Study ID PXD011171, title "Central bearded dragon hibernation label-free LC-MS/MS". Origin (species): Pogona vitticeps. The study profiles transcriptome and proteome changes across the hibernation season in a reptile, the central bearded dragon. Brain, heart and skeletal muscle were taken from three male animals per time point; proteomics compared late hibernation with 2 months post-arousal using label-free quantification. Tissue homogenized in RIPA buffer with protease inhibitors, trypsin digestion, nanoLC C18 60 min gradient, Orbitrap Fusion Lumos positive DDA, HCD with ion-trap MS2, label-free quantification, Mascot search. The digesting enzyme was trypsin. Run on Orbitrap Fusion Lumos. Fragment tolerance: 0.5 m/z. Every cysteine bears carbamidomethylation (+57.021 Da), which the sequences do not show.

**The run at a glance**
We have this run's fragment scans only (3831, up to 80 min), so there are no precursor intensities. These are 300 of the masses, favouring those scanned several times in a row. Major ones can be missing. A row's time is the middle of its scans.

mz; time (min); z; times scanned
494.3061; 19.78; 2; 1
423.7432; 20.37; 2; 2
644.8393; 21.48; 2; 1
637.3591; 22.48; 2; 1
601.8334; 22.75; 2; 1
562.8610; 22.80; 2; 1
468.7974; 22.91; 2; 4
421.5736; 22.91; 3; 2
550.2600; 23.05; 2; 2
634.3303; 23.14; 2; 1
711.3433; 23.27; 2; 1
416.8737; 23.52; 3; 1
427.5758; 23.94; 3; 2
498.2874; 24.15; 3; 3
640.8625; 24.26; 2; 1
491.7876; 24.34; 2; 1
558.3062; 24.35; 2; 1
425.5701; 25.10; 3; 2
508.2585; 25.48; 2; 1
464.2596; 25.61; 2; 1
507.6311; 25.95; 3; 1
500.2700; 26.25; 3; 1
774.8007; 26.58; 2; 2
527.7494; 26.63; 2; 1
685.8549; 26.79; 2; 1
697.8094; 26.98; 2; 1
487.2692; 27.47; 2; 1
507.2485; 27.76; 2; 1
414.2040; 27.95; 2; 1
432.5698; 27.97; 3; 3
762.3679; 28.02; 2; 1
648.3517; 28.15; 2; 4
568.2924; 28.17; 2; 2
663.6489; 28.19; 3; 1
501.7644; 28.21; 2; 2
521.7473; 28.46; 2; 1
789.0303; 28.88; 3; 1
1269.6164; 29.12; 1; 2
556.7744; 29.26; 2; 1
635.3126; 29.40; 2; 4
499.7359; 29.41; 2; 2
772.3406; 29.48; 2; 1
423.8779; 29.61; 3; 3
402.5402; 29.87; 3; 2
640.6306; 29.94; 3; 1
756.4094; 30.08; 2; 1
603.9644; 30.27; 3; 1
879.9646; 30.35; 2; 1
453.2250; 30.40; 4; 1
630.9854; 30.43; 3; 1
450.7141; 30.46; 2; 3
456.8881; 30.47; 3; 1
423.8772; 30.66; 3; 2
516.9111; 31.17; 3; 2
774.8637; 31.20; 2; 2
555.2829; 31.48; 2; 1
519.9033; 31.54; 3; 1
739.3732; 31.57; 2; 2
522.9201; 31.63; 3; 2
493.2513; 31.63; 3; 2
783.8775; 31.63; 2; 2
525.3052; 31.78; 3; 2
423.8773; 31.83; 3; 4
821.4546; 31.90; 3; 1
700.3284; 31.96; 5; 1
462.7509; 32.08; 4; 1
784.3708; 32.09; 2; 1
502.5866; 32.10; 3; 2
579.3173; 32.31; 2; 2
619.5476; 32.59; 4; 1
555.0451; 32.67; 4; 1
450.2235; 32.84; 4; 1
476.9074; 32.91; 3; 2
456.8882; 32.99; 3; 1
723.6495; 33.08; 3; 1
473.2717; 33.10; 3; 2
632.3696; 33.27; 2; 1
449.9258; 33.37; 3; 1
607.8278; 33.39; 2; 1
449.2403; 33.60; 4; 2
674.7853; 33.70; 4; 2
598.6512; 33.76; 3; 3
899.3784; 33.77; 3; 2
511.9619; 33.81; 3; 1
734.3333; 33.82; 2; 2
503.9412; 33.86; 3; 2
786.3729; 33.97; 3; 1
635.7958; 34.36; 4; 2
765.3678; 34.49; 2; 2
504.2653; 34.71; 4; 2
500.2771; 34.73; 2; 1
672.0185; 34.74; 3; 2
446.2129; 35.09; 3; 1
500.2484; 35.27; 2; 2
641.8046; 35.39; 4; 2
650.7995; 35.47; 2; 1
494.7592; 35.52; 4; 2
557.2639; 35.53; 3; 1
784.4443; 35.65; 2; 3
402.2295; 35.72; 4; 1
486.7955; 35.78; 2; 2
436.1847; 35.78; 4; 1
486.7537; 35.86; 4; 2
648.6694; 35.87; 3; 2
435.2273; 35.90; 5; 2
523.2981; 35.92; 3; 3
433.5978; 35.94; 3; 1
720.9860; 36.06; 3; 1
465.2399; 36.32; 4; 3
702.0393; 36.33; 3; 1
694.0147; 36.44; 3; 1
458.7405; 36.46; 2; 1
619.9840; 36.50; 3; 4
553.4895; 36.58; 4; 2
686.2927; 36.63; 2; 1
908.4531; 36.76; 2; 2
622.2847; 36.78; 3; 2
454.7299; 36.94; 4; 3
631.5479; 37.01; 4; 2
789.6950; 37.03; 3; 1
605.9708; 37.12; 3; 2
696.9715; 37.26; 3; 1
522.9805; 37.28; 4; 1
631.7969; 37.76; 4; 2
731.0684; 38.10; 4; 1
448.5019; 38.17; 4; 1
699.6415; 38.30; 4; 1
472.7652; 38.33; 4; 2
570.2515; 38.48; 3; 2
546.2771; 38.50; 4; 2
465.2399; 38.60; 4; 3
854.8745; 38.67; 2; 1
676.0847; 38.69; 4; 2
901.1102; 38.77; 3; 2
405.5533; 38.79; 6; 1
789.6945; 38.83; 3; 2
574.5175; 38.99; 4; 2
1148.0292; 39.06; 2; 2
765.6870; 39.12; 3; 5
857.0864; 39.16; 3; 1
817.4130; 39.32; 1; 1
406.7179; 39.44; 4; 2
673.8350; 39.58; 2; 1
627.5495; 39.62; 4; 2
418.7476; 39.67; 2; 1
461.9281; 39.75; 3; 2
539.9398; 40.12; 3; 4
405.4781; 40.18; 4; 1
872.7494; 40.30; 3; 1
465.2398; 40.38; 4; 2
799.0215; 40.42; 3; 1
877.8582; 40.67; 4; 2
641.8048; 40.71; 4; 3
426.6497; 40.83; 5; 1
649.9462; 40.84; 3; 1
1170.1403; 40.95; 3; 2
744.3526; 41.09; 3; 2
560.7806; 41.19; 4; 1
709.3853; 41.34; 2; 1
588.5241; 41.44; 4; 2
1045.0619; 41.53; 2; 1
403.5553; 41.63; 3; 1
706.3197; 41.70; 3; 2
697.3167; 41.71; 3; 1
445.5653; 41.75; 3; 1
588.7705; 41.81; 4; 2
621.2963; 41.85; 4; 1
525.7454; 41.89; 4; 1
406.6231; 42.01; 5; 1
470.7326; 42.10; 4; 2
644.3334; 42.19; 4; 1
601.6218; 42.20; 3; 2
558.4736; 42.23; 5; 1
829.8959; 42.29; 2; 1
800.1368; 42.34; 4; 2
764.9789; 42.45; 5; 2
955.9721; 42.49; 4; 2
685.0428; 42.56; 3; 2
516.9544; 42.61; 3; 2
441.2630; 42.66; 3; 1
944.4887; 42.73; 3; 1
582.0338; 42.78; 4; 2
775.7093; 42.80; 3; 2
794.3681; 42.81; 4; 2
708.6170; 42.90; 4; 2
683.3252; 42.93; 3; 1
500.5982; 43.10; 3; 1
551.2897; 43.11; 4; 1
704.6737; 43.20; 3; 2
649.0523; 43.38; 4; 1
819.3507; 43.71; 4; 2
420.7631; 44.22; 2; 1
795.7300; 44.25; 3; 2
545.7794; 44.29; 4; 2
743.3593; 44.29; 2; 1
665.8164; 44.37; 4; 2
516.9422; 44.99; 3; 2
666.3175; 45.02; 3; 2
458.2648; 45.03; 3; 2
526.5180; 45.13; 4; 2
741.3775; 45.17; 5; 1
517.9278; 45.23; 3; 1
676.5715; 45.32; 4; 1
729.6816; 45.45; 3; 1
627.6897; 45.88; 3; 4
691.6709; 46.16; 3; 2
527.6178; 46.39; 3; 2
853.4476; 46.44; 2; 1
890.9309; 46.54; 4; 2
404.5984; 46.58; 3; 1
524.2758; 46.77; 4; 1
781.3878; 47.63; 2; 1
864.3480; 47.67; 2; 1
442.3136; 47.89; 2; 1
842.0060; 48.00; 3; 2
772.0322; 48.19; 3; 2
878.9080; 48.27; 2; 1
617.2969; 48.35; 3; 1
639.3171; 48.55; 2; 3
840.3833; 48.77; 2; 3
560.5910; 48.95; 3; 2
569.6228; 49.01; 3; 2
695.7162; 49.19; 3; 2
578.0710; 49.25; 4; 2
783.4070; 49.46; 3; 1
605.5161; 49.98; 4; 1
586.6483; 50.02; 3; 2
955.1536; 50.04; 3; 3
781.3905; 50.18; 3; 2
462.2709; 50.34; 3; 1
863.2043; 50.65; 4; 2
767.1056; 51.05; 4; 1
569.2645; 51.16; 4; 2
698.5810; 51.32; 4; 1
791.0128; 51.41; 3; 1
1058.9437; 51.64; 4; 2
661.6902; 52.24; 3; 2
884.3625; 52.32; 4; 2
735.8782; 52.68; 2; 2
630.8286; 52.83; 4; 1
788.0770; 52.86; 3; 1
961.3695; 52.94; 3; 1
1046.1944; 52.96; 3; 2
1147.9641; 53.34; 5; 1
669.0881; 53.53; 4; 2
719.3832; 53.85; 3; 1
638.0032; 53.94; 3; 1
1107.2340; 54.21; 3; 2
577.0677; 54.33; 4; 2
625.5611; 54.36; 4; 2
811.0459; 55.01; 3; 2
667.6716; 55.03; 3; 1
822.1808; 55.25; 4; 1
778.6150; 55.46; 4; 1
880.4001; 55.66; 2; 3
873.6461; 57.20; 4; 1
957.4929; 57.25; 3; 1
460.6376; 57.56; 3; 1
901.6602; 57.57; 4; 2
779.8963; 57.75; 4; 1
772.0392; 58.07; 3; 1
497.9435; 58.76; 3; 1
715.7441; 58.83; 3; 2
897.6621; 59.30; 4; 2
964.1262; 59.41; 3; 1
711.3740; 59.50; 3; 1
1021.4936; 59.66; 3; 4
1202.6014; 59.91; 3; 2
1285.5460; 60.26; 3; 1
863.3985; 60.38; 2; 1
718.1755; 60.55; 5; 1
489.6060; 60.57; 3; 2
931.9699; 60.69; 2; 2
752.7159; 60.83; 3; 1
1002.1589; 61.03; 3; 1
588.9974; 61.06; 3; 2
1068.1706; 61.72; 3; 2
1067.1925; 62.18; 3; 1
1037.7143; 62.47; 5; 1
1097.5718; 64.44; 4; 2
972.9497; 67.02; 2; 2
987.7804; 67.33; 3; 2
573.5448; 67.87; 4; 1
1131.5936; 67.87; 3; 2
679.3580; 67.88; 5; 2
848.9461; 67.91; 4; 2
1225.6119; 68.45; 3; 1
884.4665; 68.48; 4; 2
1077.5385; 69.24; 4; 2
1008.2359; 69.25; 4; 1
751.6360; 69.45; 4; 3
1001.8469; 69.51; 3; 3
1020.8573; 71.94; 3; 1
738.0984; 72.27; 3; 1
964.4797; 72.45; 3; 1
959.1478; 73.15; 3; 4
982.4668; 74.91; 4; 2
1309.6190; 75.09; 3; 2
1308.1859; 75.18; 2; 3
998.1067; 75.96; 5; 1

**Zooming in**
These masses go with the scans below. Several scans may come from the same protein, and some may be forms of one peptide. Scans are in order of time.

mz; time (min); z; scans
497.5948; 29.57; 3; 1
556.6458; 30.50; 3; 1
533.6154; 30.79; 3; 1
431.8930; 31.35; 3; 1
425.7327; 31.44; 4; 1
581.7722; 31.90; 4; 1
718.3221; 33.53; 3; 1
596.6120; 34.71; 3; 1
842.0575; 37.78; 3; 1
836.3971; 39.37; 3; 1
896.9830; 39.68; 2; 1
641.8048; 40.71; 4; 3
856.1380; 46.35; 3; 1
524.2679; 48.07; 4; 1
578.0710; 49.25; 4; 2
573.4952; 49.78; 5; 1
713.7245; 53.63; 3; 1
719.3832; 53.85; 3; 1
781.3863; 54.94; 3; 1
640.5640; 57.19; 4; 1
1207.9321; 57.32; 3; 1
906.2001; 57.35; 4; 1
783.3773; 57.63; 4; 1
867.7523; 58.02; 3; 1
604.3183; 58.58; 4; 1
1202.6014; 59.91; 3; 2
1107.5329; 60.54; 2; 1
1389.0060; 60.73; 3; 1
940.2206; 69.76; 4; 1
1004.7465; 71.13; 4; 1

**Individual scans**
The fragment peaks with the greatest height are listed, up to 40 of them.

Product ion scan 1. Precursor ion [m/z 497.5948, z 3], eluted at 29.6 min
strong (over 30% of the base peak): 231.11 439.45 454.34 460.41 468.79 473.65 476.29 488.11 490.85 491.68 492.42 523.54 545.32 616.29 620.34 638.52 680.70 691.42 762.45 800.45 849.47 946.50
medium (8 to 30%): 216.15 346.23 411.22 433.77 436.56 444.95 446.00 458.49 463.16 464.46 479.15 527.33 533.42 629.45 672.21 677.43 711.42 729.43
Fragment annotation:
946.50	y9
473.65	y9++
620.34	y5
849.47	y8
545.32	b5
691.42	y6
491.68	precursor-H2O+++
762.45	y7
638.52	y12++
468.79	y13+++
523.54	y10++
800.45	b8
629.45	y12-H2O++
711.42	b7-H2O
436.56	b9++
729.43	b7
216.15	b2
533.42	y4
346.23	y6++
527.33	b5-H2O
Best candidate: SKTEVPSAASEEKK (prob. 0.99)
Protein: MICOS complex subunit MIC60 (IMMT, A0A6J0TVT4)

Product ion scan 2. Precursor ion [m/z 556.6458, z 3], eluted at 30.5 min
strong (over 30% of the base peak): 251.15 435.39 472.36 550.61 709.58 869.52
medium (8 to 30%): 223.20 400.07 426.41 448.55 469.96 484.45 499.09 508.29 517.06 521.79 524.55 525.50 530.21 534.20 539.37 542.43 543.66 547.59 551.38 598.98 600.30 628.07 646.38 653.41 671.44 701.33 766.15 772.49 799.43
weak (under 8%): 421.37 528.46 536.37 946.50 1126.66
Fragment annotation:
709.58	y12++
869.52	y8
550.61	precursor-H2O+++
472.36	y4
251.15	b2
435.39	y8++
766.15	y13++
701.33	y6
598.98	b10++
628.07	y11++
542.43	b4
223.20	a2
484.45	b8++
772.49	y7
799.43	b6
600.30	y5
653.41	b5-H2O
671.44	b5
1126.66	y10
Best candidate: HLYKEKPATQPVTR (prob. 0.99)
Protein: Dystrophin (DMD, A0ABM5FY71)

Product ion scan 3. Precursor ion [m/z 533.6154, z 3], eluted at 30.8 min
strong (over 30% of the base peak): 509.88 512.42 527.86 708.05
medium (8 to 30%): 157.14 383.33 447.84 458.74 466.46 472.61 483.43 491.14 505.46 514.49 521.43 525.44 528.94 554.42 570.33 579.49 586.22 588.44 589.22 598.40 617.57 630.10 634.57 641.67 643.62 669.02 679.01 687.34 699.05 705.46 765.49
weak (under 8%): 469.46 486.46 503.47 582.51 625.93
Fragment annotation:
708.05	y12++
527.86	precursor-H2O+++
643.62	y11++
483.43	b9++
447.84	b8++
634.57	y5
705.46	y6
521.43	y4
579.49	y10++
383.33	b7++
157.14	a2
472.61	y12+++
765.49	b7
486.46	y8++
503.47	y4-H2O
Best candidate: ALEKADHEALAM[+15.9949]RK (prob. 0.99)
Protein: Endoplasmic reticulum transmembrane protein (BCAP31, A0A6J0TJQ0)

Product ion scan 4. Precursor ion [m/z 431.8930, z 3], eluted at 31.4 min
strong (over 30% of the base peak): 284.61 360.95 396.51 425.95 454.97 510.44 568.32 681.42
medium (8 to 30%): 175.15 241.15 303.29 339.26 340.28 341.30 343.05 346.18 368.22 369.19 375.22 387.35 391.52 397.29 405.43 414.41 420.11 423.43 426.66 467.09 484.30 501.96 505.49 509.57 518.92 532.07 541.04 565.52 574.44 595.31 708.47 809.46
Fragment annotation:
425.95	precursor-H2O+++
568.32	y4
681.42	y5
454.97	y7++
284.61	y4++
341.30	y5++
369.19	b3-NH3
809.46	y6
405.43	y6++
595.31	b5-H2O
423.43	b7-H2O++
175.15	y1
241.15	b2-NH3
368.22	b3-H2O
518.92	y8++
303.29	y2
Best candidate: QEQVQLHQQR (prob. 0.99)
Protein: Dystrophin (DMD, A0ABM5FY71)

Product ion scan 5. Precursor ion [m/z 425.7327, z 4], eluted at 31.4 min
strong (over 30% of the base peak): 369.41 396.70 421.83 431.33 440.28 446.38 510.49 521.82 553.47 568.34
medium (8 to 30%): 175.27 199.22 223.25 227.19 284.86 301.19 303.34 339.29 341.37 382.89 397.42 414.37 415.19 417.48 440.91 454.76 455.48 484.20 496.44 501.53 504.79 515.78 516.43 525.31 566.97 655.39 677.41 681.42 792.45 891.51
Compared with scan 4, the neutral mass is about 406.24 Da heavier. The peaks in common include that scan's y1, y2, y4, y4++, y5, y5++ and y7++.
Fragment annotation:
510.49	b8++
431.33	y3
521.82	y12+++
396.70	b6++
568.34	y4
446.38	b7++
484.20	y11+++
284.86	y4++
454.76	y7++
681.42	y5
566.97	b9++
303.34	y2
792.45	b6
891.51	b7
175.27	y1
501.53	b8-H2O++
341.37	y5++
223.25	a2
Best candidate: HIRQEQVQLHQQR (prob. 0.99)
Protein: Dystrophin (DMD, A0ABM5FY71)

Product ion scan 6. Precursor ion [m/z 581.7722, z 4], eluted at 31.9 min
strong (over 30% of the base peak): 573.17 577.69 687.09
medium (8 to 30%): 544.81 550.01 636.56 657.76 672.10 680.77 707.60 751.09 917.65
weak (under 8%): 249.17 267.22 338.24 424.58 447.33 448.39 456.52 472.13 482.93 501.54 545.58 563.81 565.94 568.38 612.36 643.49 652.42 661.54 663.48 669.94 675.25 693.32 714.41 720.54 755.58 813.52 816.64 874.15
Fragment annotation:
577.69	precursor-H2O++++
687.09	y19+++
672.10	y12++
657.76	y18+++
751.09	y14++
636.56	y11++
707.60	y13++
917.65	y17++
544.81	y15+++
675.25	b6-H2O
816.64	y15++
874.15	y16++
267.22	b2
693.32	b6
249.17	b2-H2O
Best candidate: EHSHSDMSAAKERSPEEVAAR (prob. 0.99)
Protein: MICOS complex subunit MIC60 (IMMT, A0A6J0TVT4)

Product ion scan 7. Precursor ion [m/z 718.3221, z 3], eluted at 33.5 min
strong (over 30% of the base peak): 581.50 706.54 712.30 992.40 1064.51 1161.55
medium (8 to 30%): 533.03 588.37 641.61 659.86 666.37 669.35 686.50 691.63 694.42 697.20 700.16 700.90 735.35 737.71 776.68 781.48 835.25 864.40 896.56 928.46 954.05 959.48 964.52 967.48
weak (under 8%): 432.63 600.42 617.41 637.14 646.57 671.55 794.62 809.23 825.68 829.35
Fragment annotation:
712.30	precursor-H2O+++
581.50	y10++
1161.55	y10
992.40	b8
1064.51	y9
700.90	y12-H2O++
864.40	b7
666.37	y5
533.03	y9++
896.56	y7
781.48	y6
967.48	y8
735.35	b6
588.37	b5
617.41	b16+++
432.63	b7++
Best candidate: SRENTM[+15.9949]EQPPADDYAKER (prob. 0.99)
Protein: Aspartate--tRNA ligase, cytoplasmic (DARS1, A0A6J0SJV2)

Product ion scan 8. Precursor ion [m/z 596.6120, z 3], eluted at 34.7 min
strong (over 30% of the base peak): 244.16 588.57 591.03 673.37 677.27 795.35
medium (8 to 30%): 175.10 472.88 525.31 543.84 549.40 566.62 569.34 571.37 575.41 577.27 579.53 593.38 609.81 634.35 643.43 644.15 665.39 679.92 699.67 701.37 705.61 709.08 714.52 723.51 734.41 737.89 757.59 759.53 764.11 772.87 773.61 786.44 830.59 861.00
Fragment annotation:
591.03	precursor-H2O+++
673.37	y6-NH3
244.16	y2
830.59	y15++
723.51	b13++
714.52	b13-H2O++
772.87	b14++
679.92	b12++ or y12++
Best candidate: KGDENRPDGEMESVPK (prob. 0.90)
Protein: Eukaryotic translation initiation factor 4B (EIF4B, A0A6J0SHE3)

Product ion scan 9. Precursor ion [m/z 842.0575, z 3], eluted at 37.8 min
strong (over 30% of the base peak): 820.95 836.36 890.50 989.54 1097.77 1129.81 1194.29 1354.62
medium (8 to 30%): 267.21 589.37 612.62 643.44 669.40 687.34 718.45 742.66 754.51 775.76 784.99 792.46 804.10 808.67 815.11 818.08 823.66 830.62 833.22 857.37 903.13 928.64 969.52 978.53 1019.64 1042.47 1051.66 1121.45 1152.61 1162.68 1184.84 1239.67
Fragment annotation:
1129.81	y21++
890.50	y8
836.36	precursor-H2O+++
989.54	y9
1354.62	y12
1194.29	y22++
1239.67	y11
1152.61	y10
1042.47	b10
928.64	y17++
718.45	y6
818.08	b15++
1051.66	y19++
267.21	b2
643.44	b12++
669.40	b6
589.37	y5
857.37	b8
Best candidate: HQ[+0.9840]GVM[+15.9949]VGMGQKDSYVGDEAQSKR (prob. 0.85); else another sequence or form (prob. 0.15)
Protein: Actin, alpha skeletal muscle (ACTA1, A0A6J0T852)

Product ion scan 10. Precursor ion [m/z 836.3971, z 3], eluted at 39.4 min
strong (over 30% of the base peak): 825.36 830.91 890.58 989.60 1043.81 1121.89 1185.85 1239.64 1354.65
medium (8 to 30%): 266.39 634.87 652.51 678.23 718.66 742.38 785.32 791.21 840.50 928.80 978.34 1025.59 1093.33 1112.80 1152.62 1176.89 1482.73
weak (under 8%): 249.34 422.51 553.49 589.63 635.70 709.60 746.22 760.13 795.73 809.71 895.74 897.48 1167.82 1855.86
Relative to scan 9, the neutral mass is about 16.98 Da lighter. Recurring here: that scan's y5, y6, y8, y9, y10, y11, y12 and y17++. Moved by the same mass, divided by the ion's charge: that scan's b6 to 652.51, b8 to 840.50, b10 to 1025.59, b12++ to 634.87, b15++ to 809.71.
Fragment annotation:
1121.89	y21++
890.58	y8
1185.85	y22++
1354.65	y12
989.60	y9
1043.81	y19++
1239.64	y11
1176.89	y22-H2O++
928.80	y17++
266.39	b2
1025.59	b10
1152.62	y10
718.66	y6
978.34	y18++
652.51	b6
1112.80	y21-H2O++
634.87	b12++
1482.73	y13
791.21	y22+++
840.50	b8
1093.33	y20++
678.23	y12++ or b13++
249.34	b2-NH3
422.51	b4
553.49	b5
897.48	b9
589.63	y5
709.60	b7
895.74	b17++
760.13	b14++
1855.86	y17
809.71	b15++
Best candidate: HQGVMVGMGQKDSYVGDEAQSKR (prob. 0.99)
Protein: Actin, alpha skeletal muscle (ACTA1, A0A6J0T852)

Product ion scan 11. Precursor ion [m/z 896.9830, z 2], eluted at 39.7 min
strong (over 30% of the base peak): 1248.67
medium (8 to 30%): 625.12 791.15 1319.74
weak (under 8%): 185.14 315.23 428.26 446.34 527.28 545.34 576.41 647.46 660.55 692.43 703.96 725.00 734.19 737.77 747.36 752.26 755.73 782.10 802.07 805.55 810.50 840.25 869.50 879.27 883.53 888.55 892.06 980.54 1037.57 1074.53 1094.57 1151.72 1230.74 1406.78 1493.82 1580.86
Fragment annotation:
1248.67	y13
625.12	y13++
1319.74	y14
791.15	y17++
1151.72	y12
1580.86	y17
660.55	y14++
810.50	y7
1406.78	y15
1094.57	y11
782.10	y17-H2O++
1493.82	y16
1230.74	y13-H2O
1037.57	y10
747.36	y16++
576.41	y5
446.34	a5
980.54	y9
703.96	y15++
527.28	b6-H2O
185.14	a2
545.34	b6
647.46	y6
Best candidate: LVSSSAPGGGGIYASKSVR (prob. 0.99)
Protein: Vimentin (VIM, A0A6J0UNM8)

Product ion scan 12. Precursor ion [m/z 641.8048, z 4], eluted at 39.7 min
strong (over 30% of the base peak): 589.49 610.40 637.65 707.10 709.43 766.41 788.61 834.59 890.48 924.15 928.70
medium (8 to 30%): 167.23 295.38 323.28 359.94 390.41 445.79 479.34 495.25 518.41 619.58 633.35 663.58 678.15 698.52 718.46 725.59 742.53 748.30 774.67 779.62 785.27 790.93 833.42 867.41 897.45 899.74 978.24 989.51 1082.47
Fragment annotation: nothing assigned
Best candidate: no reliable match

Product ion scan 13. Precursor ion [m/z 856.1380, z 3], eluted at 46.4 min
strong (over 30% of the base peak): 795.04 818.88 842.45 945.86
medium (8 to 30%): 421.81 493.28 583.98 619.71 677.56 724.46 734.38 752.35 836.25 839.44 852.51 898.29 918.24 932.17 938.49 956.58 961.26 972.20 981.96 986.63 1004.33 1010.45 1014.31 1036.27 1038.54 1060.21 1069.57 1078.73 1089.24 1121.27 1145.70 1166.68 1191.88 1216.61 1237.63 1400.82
Fragment annotation:
795.04	y21+++
945.86	y17++
818.88	y22+++
842.45	y7
1191.88	y21++
1166.68	y10
1014.31	y18++
956.58	y8
1400.82	b13
583.98	y10++
938.49	y8-H2O
986.63	b9
734.38	y13++
1078.73	y19++
1069.57	y9
1237.63	y11
619.71	y11++
421.81	y7++
Best candidate: IAPEEHPVLLTEAPLNPKANREK (prob. 0.99)
Protein: a variant or close relative of Actin, alpha skeletal muscle (ACTA1, A0A6J0T852)

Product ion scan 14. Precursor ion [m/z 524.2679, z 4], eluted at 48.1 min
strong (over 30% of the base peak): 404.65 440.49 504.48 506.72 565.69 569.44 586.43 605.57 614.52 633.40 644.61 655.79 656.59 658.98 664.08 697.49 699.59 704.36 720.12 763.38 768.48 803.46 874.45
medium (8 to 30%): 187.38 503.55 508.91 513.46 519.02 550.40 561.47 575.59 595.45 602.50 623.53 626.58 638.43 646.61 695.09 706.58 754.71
Fragment annotation:
664.08	y12++
614.52	y11++
704.36	y6
699.59	y13++
506.72	y9++
569.44	b5
874.45	y8
803.46	y7
697.49	b6
768.48	b7
763.38	y14++
633.40	y5
440.49	b4
504.48	y4
646.61	b12++
Best candidate: LRGIEQAVESHAVAEEEAR (prob. 0.99)
Protein: MICOS complex subunit MIC60 (IMMT, A0A6J0TVT4)

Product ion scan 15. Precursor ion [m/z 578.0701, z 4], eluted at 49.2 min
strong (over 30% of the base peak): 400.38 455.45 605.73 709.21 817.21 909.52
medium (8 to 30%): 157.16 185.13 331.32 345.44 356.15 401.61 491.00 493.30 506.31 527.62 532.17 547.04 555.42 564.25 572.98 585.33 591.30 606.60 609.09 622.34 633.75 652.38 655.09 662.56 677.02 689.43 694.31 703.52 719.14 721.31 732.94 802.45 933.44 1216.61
Against scan 13, the neutral mass is about 257.14 Da lighter. Moved by the same mass, divided by the ion's charge: scan 13's y7 to 585.33 (y5 here), y10 to 909.52 (y8 here), y10++ to 455.45 (y8++ here), y11++ to 491.00 (y9++ here), y13++ to 605.73 (y11++ here).
Fragment annotation:
709.21	y19+++
455.45	y8++
909.52	y8
817.21	y15++
605.73	y11++
719.14	y13++
585.33	y5
491.00	y9++
662.56	y12++
732.94	y20+++
555.42	y10++
157.16	a2 or y1-H2O
185.13	b2
677.02	y18+++
633.75	y17+++
Best candidate: IAPEEHPVLLTEAPLNPKANR (prob. 0.99)
Protein: a variant or close relative of Actin, alpha skeletal muscle (ACTA1, A0A6J0T852)

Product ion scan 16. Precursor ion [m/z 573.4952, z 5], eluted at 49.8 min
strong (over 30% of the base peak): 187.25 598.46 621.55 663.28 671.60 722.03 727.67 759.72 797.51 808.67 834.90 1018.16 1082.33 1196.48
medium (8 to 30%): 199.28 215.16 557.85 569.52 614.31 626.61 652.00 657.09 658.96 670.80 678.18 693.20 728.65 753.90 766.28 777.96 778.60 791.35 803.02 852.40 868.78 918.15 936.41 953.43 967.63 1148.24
Fragment annotation:
187.25	a2
797.51	y14++
808.67	y21+++
834.90	b15++
1196.48	y10
1082.33	y9
671.60	b18+++
215.16	b2
868.78	b23+++
852.40	y7
569.52	b5
953.43	y8
1148.24	y20++
777.96	b14++
Best candidate: TLLIKTVETRDGQVINETSHHDDLE (prob. 0.99)
Protein: Vimentin (VIM, A0A6J0UNM8)

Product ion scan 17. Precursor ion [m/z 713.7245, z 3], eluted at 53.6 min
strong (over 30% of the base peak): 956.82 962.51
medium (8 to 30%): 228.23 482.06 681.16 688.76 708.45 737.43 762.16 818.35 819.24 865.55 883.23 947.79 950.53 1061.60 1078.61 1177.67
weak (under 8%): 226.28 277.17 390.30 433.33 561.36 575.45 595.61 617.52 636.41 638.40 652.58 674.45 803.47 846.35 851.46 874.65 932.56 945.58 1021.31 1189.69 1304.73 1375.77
Fragment annotation: nothing assigned
Best candidate: none found

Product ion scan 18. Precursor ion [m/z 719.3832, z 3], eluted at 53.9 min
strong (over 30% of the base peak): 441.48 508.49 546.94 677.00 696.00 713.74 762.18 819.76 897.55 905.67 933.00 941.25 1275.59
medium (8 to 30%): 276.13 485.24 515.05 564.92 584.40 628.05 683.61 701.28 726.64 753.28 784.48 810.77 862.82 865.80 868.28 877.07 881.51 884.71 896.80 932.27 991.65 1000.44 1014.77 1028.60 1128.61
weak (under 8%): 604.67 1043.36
Fragment annotation:
905.67	y17++
941.25	y18++
677.00	y19+++
713.74	precursor-H2O+++
508.49	y14+++
696.00	y20+++
762.18	y14++
546.94	y15+++
1275.59	b13
819.76	y15++
441.48	y8++
881.51	y8
276.13	b3
515.05	y9++ or b11++
726.64	y13++
877.07	y16++
1128.61	b12
584.40	y5
628.05	y18+++
485.24	y4
1028.60	y9
784.48	y7
991.65	b20++
1014.77	y19++
1043.36	y20++
Best candidate: AGFAGDDAPRAVFPSIVGRPR (prob. 0.99)
Protein: Actin, alpha skeletal muscle (ACTA1, A0A6J0T852)

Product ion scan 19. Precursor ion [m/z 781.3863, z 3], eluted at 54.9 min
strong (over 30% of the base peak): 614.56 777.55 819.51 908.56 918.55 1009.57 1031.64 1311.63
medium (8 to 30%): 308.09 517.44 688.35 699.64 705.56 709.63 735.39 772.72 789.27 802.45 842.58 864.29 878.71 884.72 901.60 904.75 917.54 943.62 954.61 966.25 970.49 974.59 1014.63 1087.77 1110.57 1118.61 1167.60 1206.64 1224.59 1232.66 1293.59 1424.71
Fragment annotation:
614.56	y6
777.55	y7
918.55	b8
1311.63	y13
908.56	y8
819.51	b7 or y16++
1009.57	y9
1031.64	b9
1224.59	y12
688.35	b6-NH3
1118.61	b10
802.45	b7-NH3
517.44	y5
1167.60	y11
1424.71	y14
1110.57	y10
705.56	b6
901.60	b8-NH3
1232.66	b12
904.75	b17-H2O++
1206.64	y12-H2O
1014.63	b9-NH3
Best candidate: KDLYANNVLSGGTTMYPGIGDR (prob. 0.99)
Protein: a variant or close relative of Actin, alpha skeletal muscle (ACTA1, A0A6J0T852)

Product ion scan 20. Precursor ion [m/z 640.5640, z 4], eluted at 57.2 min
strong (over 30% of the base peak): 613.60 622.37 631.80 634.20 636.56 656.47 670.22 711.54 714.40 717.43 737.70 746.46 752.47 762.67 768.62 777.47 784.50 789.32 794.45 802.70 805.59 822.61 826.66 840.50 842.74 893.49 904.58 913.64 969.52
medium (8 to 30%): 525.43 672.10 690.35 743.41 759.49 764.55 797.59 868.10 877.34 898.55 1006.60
Fragment annotation:
631.80	b11++
711.54	y5
714.40	y18+++
840.50	y6
969.52	y7
877.34	y14++
525.43	y4
Best candidate: QQYESVATKNLQEAEEWYKSK (prob. 0.99)
Protein: Vimentin (VIM, A0A6J0UNM8)

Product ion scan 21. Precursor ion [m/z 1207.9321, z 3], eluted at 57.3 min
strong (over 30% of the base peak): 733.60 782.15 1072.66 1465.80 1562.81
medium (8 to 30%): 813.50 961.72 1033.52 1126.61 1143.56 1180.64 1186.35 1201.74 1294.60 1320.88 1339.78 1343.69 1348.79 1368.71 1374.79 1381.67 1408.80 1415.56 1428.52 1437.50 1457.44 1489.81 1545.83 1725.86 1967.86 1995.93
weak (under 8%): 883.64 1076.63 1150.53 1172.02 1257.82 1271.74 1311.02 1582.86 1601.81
Fragment annotation:
1562.81	y16
782.15	y16++
733.60	y15++
1465.80	y15
1072.66	y11
1368.71	y14
1294.60	b11
1143.56	y12
1725.86	y17
1180.64	b10
1033.52	b9
1126.61	y12-NH3
1545.83	y16-NH3
813.50	b14++
1271.74	y13
Best candidate: TDTVYRSPIM[+15.9949]NPYAASLYPPPQAPAANYPAAAAR (prob. 0.90)
Protein: Fibulin-5 (FBLN5, A0A6J0UIF8)

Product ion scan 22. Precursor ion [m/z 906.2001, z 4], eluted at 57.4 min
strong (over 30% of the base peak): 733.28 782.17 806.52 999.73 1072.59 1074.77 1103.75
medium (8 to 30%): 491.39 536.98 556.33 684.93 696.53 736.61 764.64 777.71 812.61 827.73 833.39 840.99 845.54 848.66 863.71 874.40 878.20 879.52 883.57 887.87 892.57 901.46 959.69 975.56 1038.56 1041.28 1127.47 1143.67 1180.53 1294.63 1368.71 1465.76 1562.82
Same neutral mass as scan 21, in a different charge state and at about the same time. Shared peaks include that scan's b11, y11, y12, y14, y15, y15++, y16 and y16++.
Fragment annotation:
782.17	y16++
1072.59	y11
733.28	y15++
556.33	y6
1127.47	b20++
1294.63	b11
863.71	y17++
1465.76	y15
833.39	y8
536.98	y11++
1368.71	y14
1180.53	b10
1143.67	y12
975.56	y10
684.93	y14++
696.53	b12++
892.57	b16++
1562.82	y16
Best candidate: TDTVYRSPIM[+15.9949]NPYAASLYPPPQAPAANYPAAAAR (prob. 0.90)
Protein: Fibulin-5 (FBLN5, A0A6J0UIF8)

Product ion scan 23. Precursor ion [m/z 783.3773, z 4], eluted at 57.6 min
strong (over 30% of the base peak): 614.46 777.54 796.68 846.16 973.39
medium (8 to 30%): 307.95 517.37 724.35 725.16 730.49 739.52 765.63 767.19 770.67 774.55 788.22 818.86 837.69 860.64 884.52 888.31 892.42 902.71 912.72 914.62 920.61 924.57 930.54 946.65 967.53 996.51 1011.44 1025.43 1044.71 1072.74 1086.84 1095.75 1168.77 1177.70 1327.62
Compared with scan 19, the neutral mass is about 788.34 Da heavier. The peaks in common include that scan's y5, y6 and y7.
Fragment annotation:
614.46	y6
777.54	y7
846.16	b14++
796.68	b13++
902.71	b15++
924.57	y8
307.95	y6++
1044.71	b19-H2O++
884.52	y17++ or b7-NH3
517.37	y5
1177.70	b21++
1025.43	y9
1168.77	b21-H2O++
770.67	y15++
739.52	b12++
1327.62	y13
Best candidate: CDIDIRKDLYANNVLSGGTTM[+15.9949]YPGIGDR (prob. 0.90)
Protein: a variant or close relative of Actin, alpha skeletal muscle (ACTA1, A0A6J0T852)

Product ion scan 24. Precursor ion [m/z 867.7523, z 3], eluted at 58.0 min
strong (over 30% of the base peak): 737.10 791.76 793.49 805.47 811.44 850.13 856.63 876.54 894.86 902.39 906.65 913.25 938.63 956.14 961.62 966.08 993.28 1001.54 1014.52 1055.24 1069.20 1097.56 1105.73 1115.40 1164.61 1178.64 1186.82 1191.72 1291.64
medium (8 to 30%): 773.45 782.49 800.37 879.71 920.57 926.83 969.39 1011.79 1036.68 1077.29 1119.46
Fragment annotation:
1001.54	y9
906.65	y17++
850.13	y16++
1105.73	y21++
956.14	y18++
1164.61	y10
1011.79	b20-H2O++
773.45	b7-NH3
Best candidate: DLYANNVLSGGTTMYPGIGDRMQK (prob. 0.90)
Protein: a variant or close relative of Actin, alpha skeletal muscle (ACTA1, A0A6J0T852)

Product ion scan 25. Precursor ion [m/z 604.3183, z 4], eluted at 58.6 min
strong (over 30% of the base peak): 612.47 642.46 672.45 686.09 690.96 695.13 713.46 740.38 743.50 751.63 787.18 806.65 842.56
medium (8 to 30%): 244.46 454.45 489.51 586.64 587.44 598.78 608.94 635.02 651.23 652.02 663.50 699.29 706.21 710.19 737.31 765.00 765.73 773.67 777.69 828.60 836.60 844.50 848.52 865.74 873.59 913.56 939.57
Fragment annotation:
787.18	b14++
695.13	b12++
751.63	b13++
672.45	y6
743.50	y7
642.46	b11-H2O++
842.56	y8
828.60	b7
913.56	y9
836.60	b15++
454.45	y4
Best candidate: IRRGTDECAIESIAVASMPIPK (prob. 0.99)
Protein: Dipeptidyl peptidase 1 (CTSC, A0A6J0SI00)

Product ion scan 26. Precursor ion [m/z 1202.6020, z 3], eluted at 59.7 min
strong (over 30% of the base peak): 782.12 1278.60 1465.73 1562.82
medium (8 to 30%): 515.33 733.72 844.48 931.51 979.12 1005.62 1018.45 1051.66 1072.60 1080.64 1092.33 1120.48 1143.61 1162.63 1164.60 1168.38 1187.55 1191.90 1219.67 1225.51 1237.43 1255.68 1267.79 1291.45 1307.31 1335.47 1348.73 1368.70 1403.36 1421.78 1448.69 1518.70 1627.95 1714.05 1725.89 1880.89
Relative to scan 22, this peptide measures about 15.99 Da lighter. The peaks in common include scan 22's y11, y12, y14, y15, y16 and y16++. Shifted by that mass: scan 22's b11 to 1278.60.
Fragment annotation:
1562.82	y16
782.12	y16++
1465.73	y15
1278.60	b11
1368.70	y14
1072.60	y11
1143.61	y12
1164.60	b10 or y23++
1725.89	y17
1307.31	b24-H2O++
1168.38	b21++
1267.79	b23++
1880.89	b17
1448.69	y15-NH3
Best candidate: TDTVYRSPIMNPYAASLYPPPQAPAANYPAAAAR (prob. 0.90)
Protein: Fibulin-5 (FBLN5, A0A6J0UIF8)

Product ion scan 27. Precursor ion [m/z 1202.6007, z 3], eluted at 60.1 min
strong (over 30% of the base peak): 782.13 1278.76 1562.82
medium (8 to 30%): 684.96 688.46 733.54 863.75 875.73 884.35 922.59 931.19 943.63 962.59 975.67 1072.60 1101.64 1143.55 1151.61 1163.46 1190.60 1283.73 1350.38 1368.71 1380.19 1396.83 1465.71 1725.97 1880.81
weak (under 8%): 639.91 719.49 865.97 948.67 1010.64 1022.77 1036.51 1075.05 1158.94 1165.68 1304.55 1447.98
Same precursor as scan 26 and at about the same time. Recurring here: that scan's b17, y11, y12, y14, y15, y16, y16++ and y17.
Fragment annotation:
1562.82	y16
782.13	y16++
1278.76	b11
1465.71	y15
733.54	y15++
1072.60	y11
1368.71	y14
1143.55	y12
1725.97	y17
863.75	y17++
684.96	y14++
975.67	y10
688.46	b12++
1880.81	b17
884.35	b16++
639.91	b11++
1022.77	b18++
719.49	y7
Best candidate: TDTVYRSPIMNPYAASLYPPPQAPAANYPAAAAR (prob. 0.90)
Protein: Fibulin-5 (FBLN5, A0A6J0UIF8)

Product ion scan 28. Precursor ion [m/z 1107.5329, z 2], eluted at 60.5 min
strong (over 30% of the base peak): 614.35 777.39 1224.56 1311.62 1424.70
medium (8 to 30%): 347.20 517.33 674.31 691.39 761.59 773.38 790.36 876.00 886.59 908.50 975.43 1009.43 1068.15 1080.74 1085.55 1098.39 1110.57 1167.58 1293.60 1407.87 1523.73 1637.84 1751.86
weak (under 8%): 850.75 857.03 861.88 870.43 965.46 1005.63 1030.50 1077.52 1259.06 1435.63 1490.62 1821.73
Against scan 19, this peptide measures about 128.09 Da lighter. Recurring here: that scan's y7, y8, y9, y10, y11, y12, y13 and y14. Moved by the same mass: that scan's b8 to 790.36 (b7 here).
Fragment annotation:
1424.70	y14
1311.62	y13
1224.56	y12
614.35	y6
777.39	y7
1637.84	y16
790.36	b7
1523.73	y15
1009.43	y9
1167.58	y11
347.20	y3
773.38	b7-NH3
1098.39	precursor-H2O++
517.33	y5
908.50	y8
691.39	b6
1751.86	y17
674.31	b6-NH3
1293.60	y13-H2O
1110.57	y10
886.59	b8-NH3
1030.50	b10-NH3
Best candidate: DLYANNVLSGGTTMYPGIGDR (prob. 0.99)
Protein: a variant or close relative of Actin, alpha skeletal muscle (ACTA1, A0A6J0T852)

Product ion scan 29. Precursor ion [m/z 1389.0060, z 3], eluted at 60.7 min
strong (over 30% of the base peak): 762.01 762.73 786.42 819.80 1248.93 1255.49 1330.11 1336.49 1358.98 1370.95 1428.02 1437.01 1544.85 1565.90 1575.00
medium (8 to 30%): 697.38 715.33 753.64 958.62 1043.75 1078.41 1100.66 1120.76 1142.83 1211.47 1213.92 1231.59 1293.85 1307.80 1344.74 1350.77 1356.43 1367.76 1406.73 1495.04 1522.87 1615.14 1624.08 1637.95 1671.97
Fragment annotation:
819.80	y15++
697.38	y6
1522.87	y14
1637.95	y15
1231.59	a12
1078.41	y21++
1142.83	y22++
Best candidate: M[+15.9949]AEDEVAALVVDNGSGM[+15.9949]CKAGFAGDDAPRAVFPSIVGRPR (prob. 0.60); else another sequence or form (prob. 0.40)
Protein: a variant or close relative of Actin, alpha skeletal muscle (ACTA1, A0A6J0T852), if the peptide is right

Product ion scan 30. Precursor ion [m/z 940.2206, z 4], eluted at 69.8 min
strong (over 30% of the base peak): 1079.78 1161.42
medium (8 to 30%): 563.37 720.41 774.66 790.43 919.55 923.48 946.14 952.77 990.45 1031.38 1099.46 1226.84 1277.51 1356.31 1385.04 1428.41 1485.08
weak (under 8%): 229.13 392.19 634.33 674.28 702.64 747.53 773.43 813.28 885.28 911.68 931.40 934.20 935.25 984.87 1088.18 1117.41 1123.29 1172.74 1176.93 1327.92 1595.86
Fragment annotation:
1079.78	y20++
1161.42	y21++
1428.41	y27++
990.45	b9 or y28+++
720.41	y20+++
1485.08	y28++
1226.84	y22++
1277.51	y23++
952.77	y27+++
1385.04	y26++
1099.46	y31+++
563.37	y5
923.48	y26+++
790.43	b7
919.55	y9
946.14	y17++
1031.38	y19++
774.66	y21+++
1356.31	y25++
634.33	y6
1327.92	y24++
674.28	b6-NH3
229.13	b2
747.53	y7
392.19	b3
773.43	b7-NH3
Best candidate: DLYANNVLSGGTTMYPGIADRMQKEITALAPSTMK (prob. 0.99)
Protein: a variant or close relative of Actin, alpha skeletal muscle (ACTA1, A0A6J0T852)

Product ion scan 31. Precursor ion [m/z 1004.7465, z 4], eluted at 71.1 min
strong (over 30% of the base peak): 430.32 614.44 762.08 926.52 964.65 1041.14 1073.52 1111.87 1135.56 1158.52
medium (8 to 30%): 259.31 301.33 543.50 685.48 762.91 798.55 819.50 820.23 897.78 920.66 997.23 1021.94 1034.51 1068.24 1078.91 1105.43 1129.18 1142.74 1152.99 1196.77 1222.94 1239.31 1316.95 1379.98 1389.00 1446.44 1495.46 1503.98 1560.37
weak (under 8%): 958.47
Fragment annotation:
926.52	y27+++
762.08	y14++ or y22+++
1389.00	y27++
1078.91	y21++
1034.51	y20-NH3++ or y20-H2O++
1222.94	y23++
1142.74	y22++
1316.95	y25++
819.50	y15++
1379.98	y27-H2O++
Best candidate: ADEEIAALVVDNGSGMCKAGFAGDDAPRAVFPSIVGRPR (prob. 0.90)
Protein: a variant or close relative of Actin, alpha skeletal muscle (ACTA1, A0A6J0T852)

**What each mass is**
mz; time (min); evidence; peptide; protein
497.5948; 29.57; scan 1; SKTEVPSAASEEKK; IMMT
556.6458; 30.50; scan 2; HLYKEKPATQPVTR; DMD
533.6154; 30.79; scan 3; ALEKADHEALAM[+15.9949]RK; BCAP31
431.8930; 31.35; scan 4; QEQVQLHQQR; DMD
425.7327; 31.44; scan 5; HIRQEQVQLHQQR; DMD
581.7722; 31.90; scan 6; EHSHSDMSAAKERSPEEVAAR; IMMT
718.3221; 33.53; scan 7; SRENTM[+15.9949]EQPPADDYAKER; DARS1
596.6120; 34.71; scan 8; KGDENRPDGEMESVPK; EIF4B
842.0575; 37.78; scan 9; HQ[+0.9840]GVM[+15.9949]VGMGQKDSYVGDEAQSKR; ACTA1
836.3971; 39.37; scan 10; HQGVMVGMGQKDSYVGDEAQSKR; ACTA1
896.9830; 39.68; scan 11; LVSSSAPGGGGIYASKSVR; VIM
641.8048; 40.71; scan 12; not assigned; -
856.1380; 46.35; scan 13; IAPEEHPVLLTEAPLNPKANREK; a variant or close relative of ACTA1
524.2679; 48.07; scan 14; LRGIEQAVESHAVAEEEAR; IMMT
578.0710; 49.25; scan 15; IAPEEHPVLLTEAPLNPKANR; a variant or close relative of ACTA1
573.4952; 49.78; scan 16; TLLIKTVETRDGQVINETSHHDDLE; VIM
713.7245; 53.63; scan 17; not assigned; -
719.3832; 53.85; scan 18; AGFAGDDAPRAVFPSIVGRPR; ACTA1
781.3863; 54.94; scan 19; KDLYANNVLSGGTTMYPGIGDR; a variant or close relative of ACTA1
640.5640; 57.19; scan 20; QQYESVATKNLQEAEEWYKSK; VIM
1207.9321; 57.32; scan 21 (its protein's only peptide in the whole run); TDTVYRSPIM[+15.9949]NPYAASLYPPPQAPAANYPAAAAR; FBLN5 (rests on one peptide)
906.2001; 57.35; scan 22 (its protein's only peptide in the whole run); TDTVYRSPIM[+15.9949]NPYAASLYPPPQAPAANYPAAAAR; FBLN5 (rests on one peptide)
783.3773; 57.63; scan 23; CDIDIRKDLYANNVLSGGTTM[+15.9949]YPGIGDR; a variant or close relative of ACTA1
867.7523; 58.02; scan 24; DLYANNVLSGGTTMYPGIGDRMQK; a variant or close relative of ACTA1
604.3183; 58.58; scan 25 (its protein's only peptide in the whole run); IRRGTDECAIESIAVASMPIPK; CTSC (rests on one peptide)
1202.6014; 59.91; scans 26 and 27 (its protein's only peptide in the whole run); TDTVYRSPIMNPYAASLYPPPQAPAANYPAAAAR; FBLN5 (rests on one peptide)
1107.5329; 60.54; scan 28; DLYANNVLSGGTTMYPGIGDR; a variant or close relative of ACTA1
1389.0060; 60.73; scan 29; M[+15.9949]AEDEVAALVVDNGSGM[+15.9949]CKAGFAGDDAPRAVFPSIVGRPR (uncertain); a variant or close relative of ACTA1, if the peptide is right
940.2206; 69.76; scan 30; DLYANNVLSGGTTMYPGIADRMQKEITALAPSTMK; a variant or close relative of ACTA1
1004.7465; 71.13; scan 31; ADEEIAALVVDNGSGMCKAGFAGDDAPRAVFPSIVGRPR; a variant or close relative of ACTA1

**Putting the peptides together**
- Scans 1, 6 and 14: 3 peptides of MICOS complex subunit MIC60 (IMMT, A0A6J0TVT4). These scans cover residues 129-142, 181-201 and 542-560 of its 752 residues.
- Scans 2, 4 and 5: 3 peptides of Dystrophin (DMD, A0ABM5FY71). These scans cover residues 282-294 and 2406-2419 of its 3718 residues.
- Scans 9, 10, 13, 15, 18, 19, 23, 24, 28, 30 and 31: 10 peptides of Actin, alpha skeletal muscle (ACTA1, A0A6J0T852) or of its close relatives. Scan 29 may belong here too.
- Scans 11, 16 and 20: 3 peptides of Vimentin (VIM, A0A6J0UNM8). These scans cover residues 49-67, 273-293 and 439-463 of its 463 residues.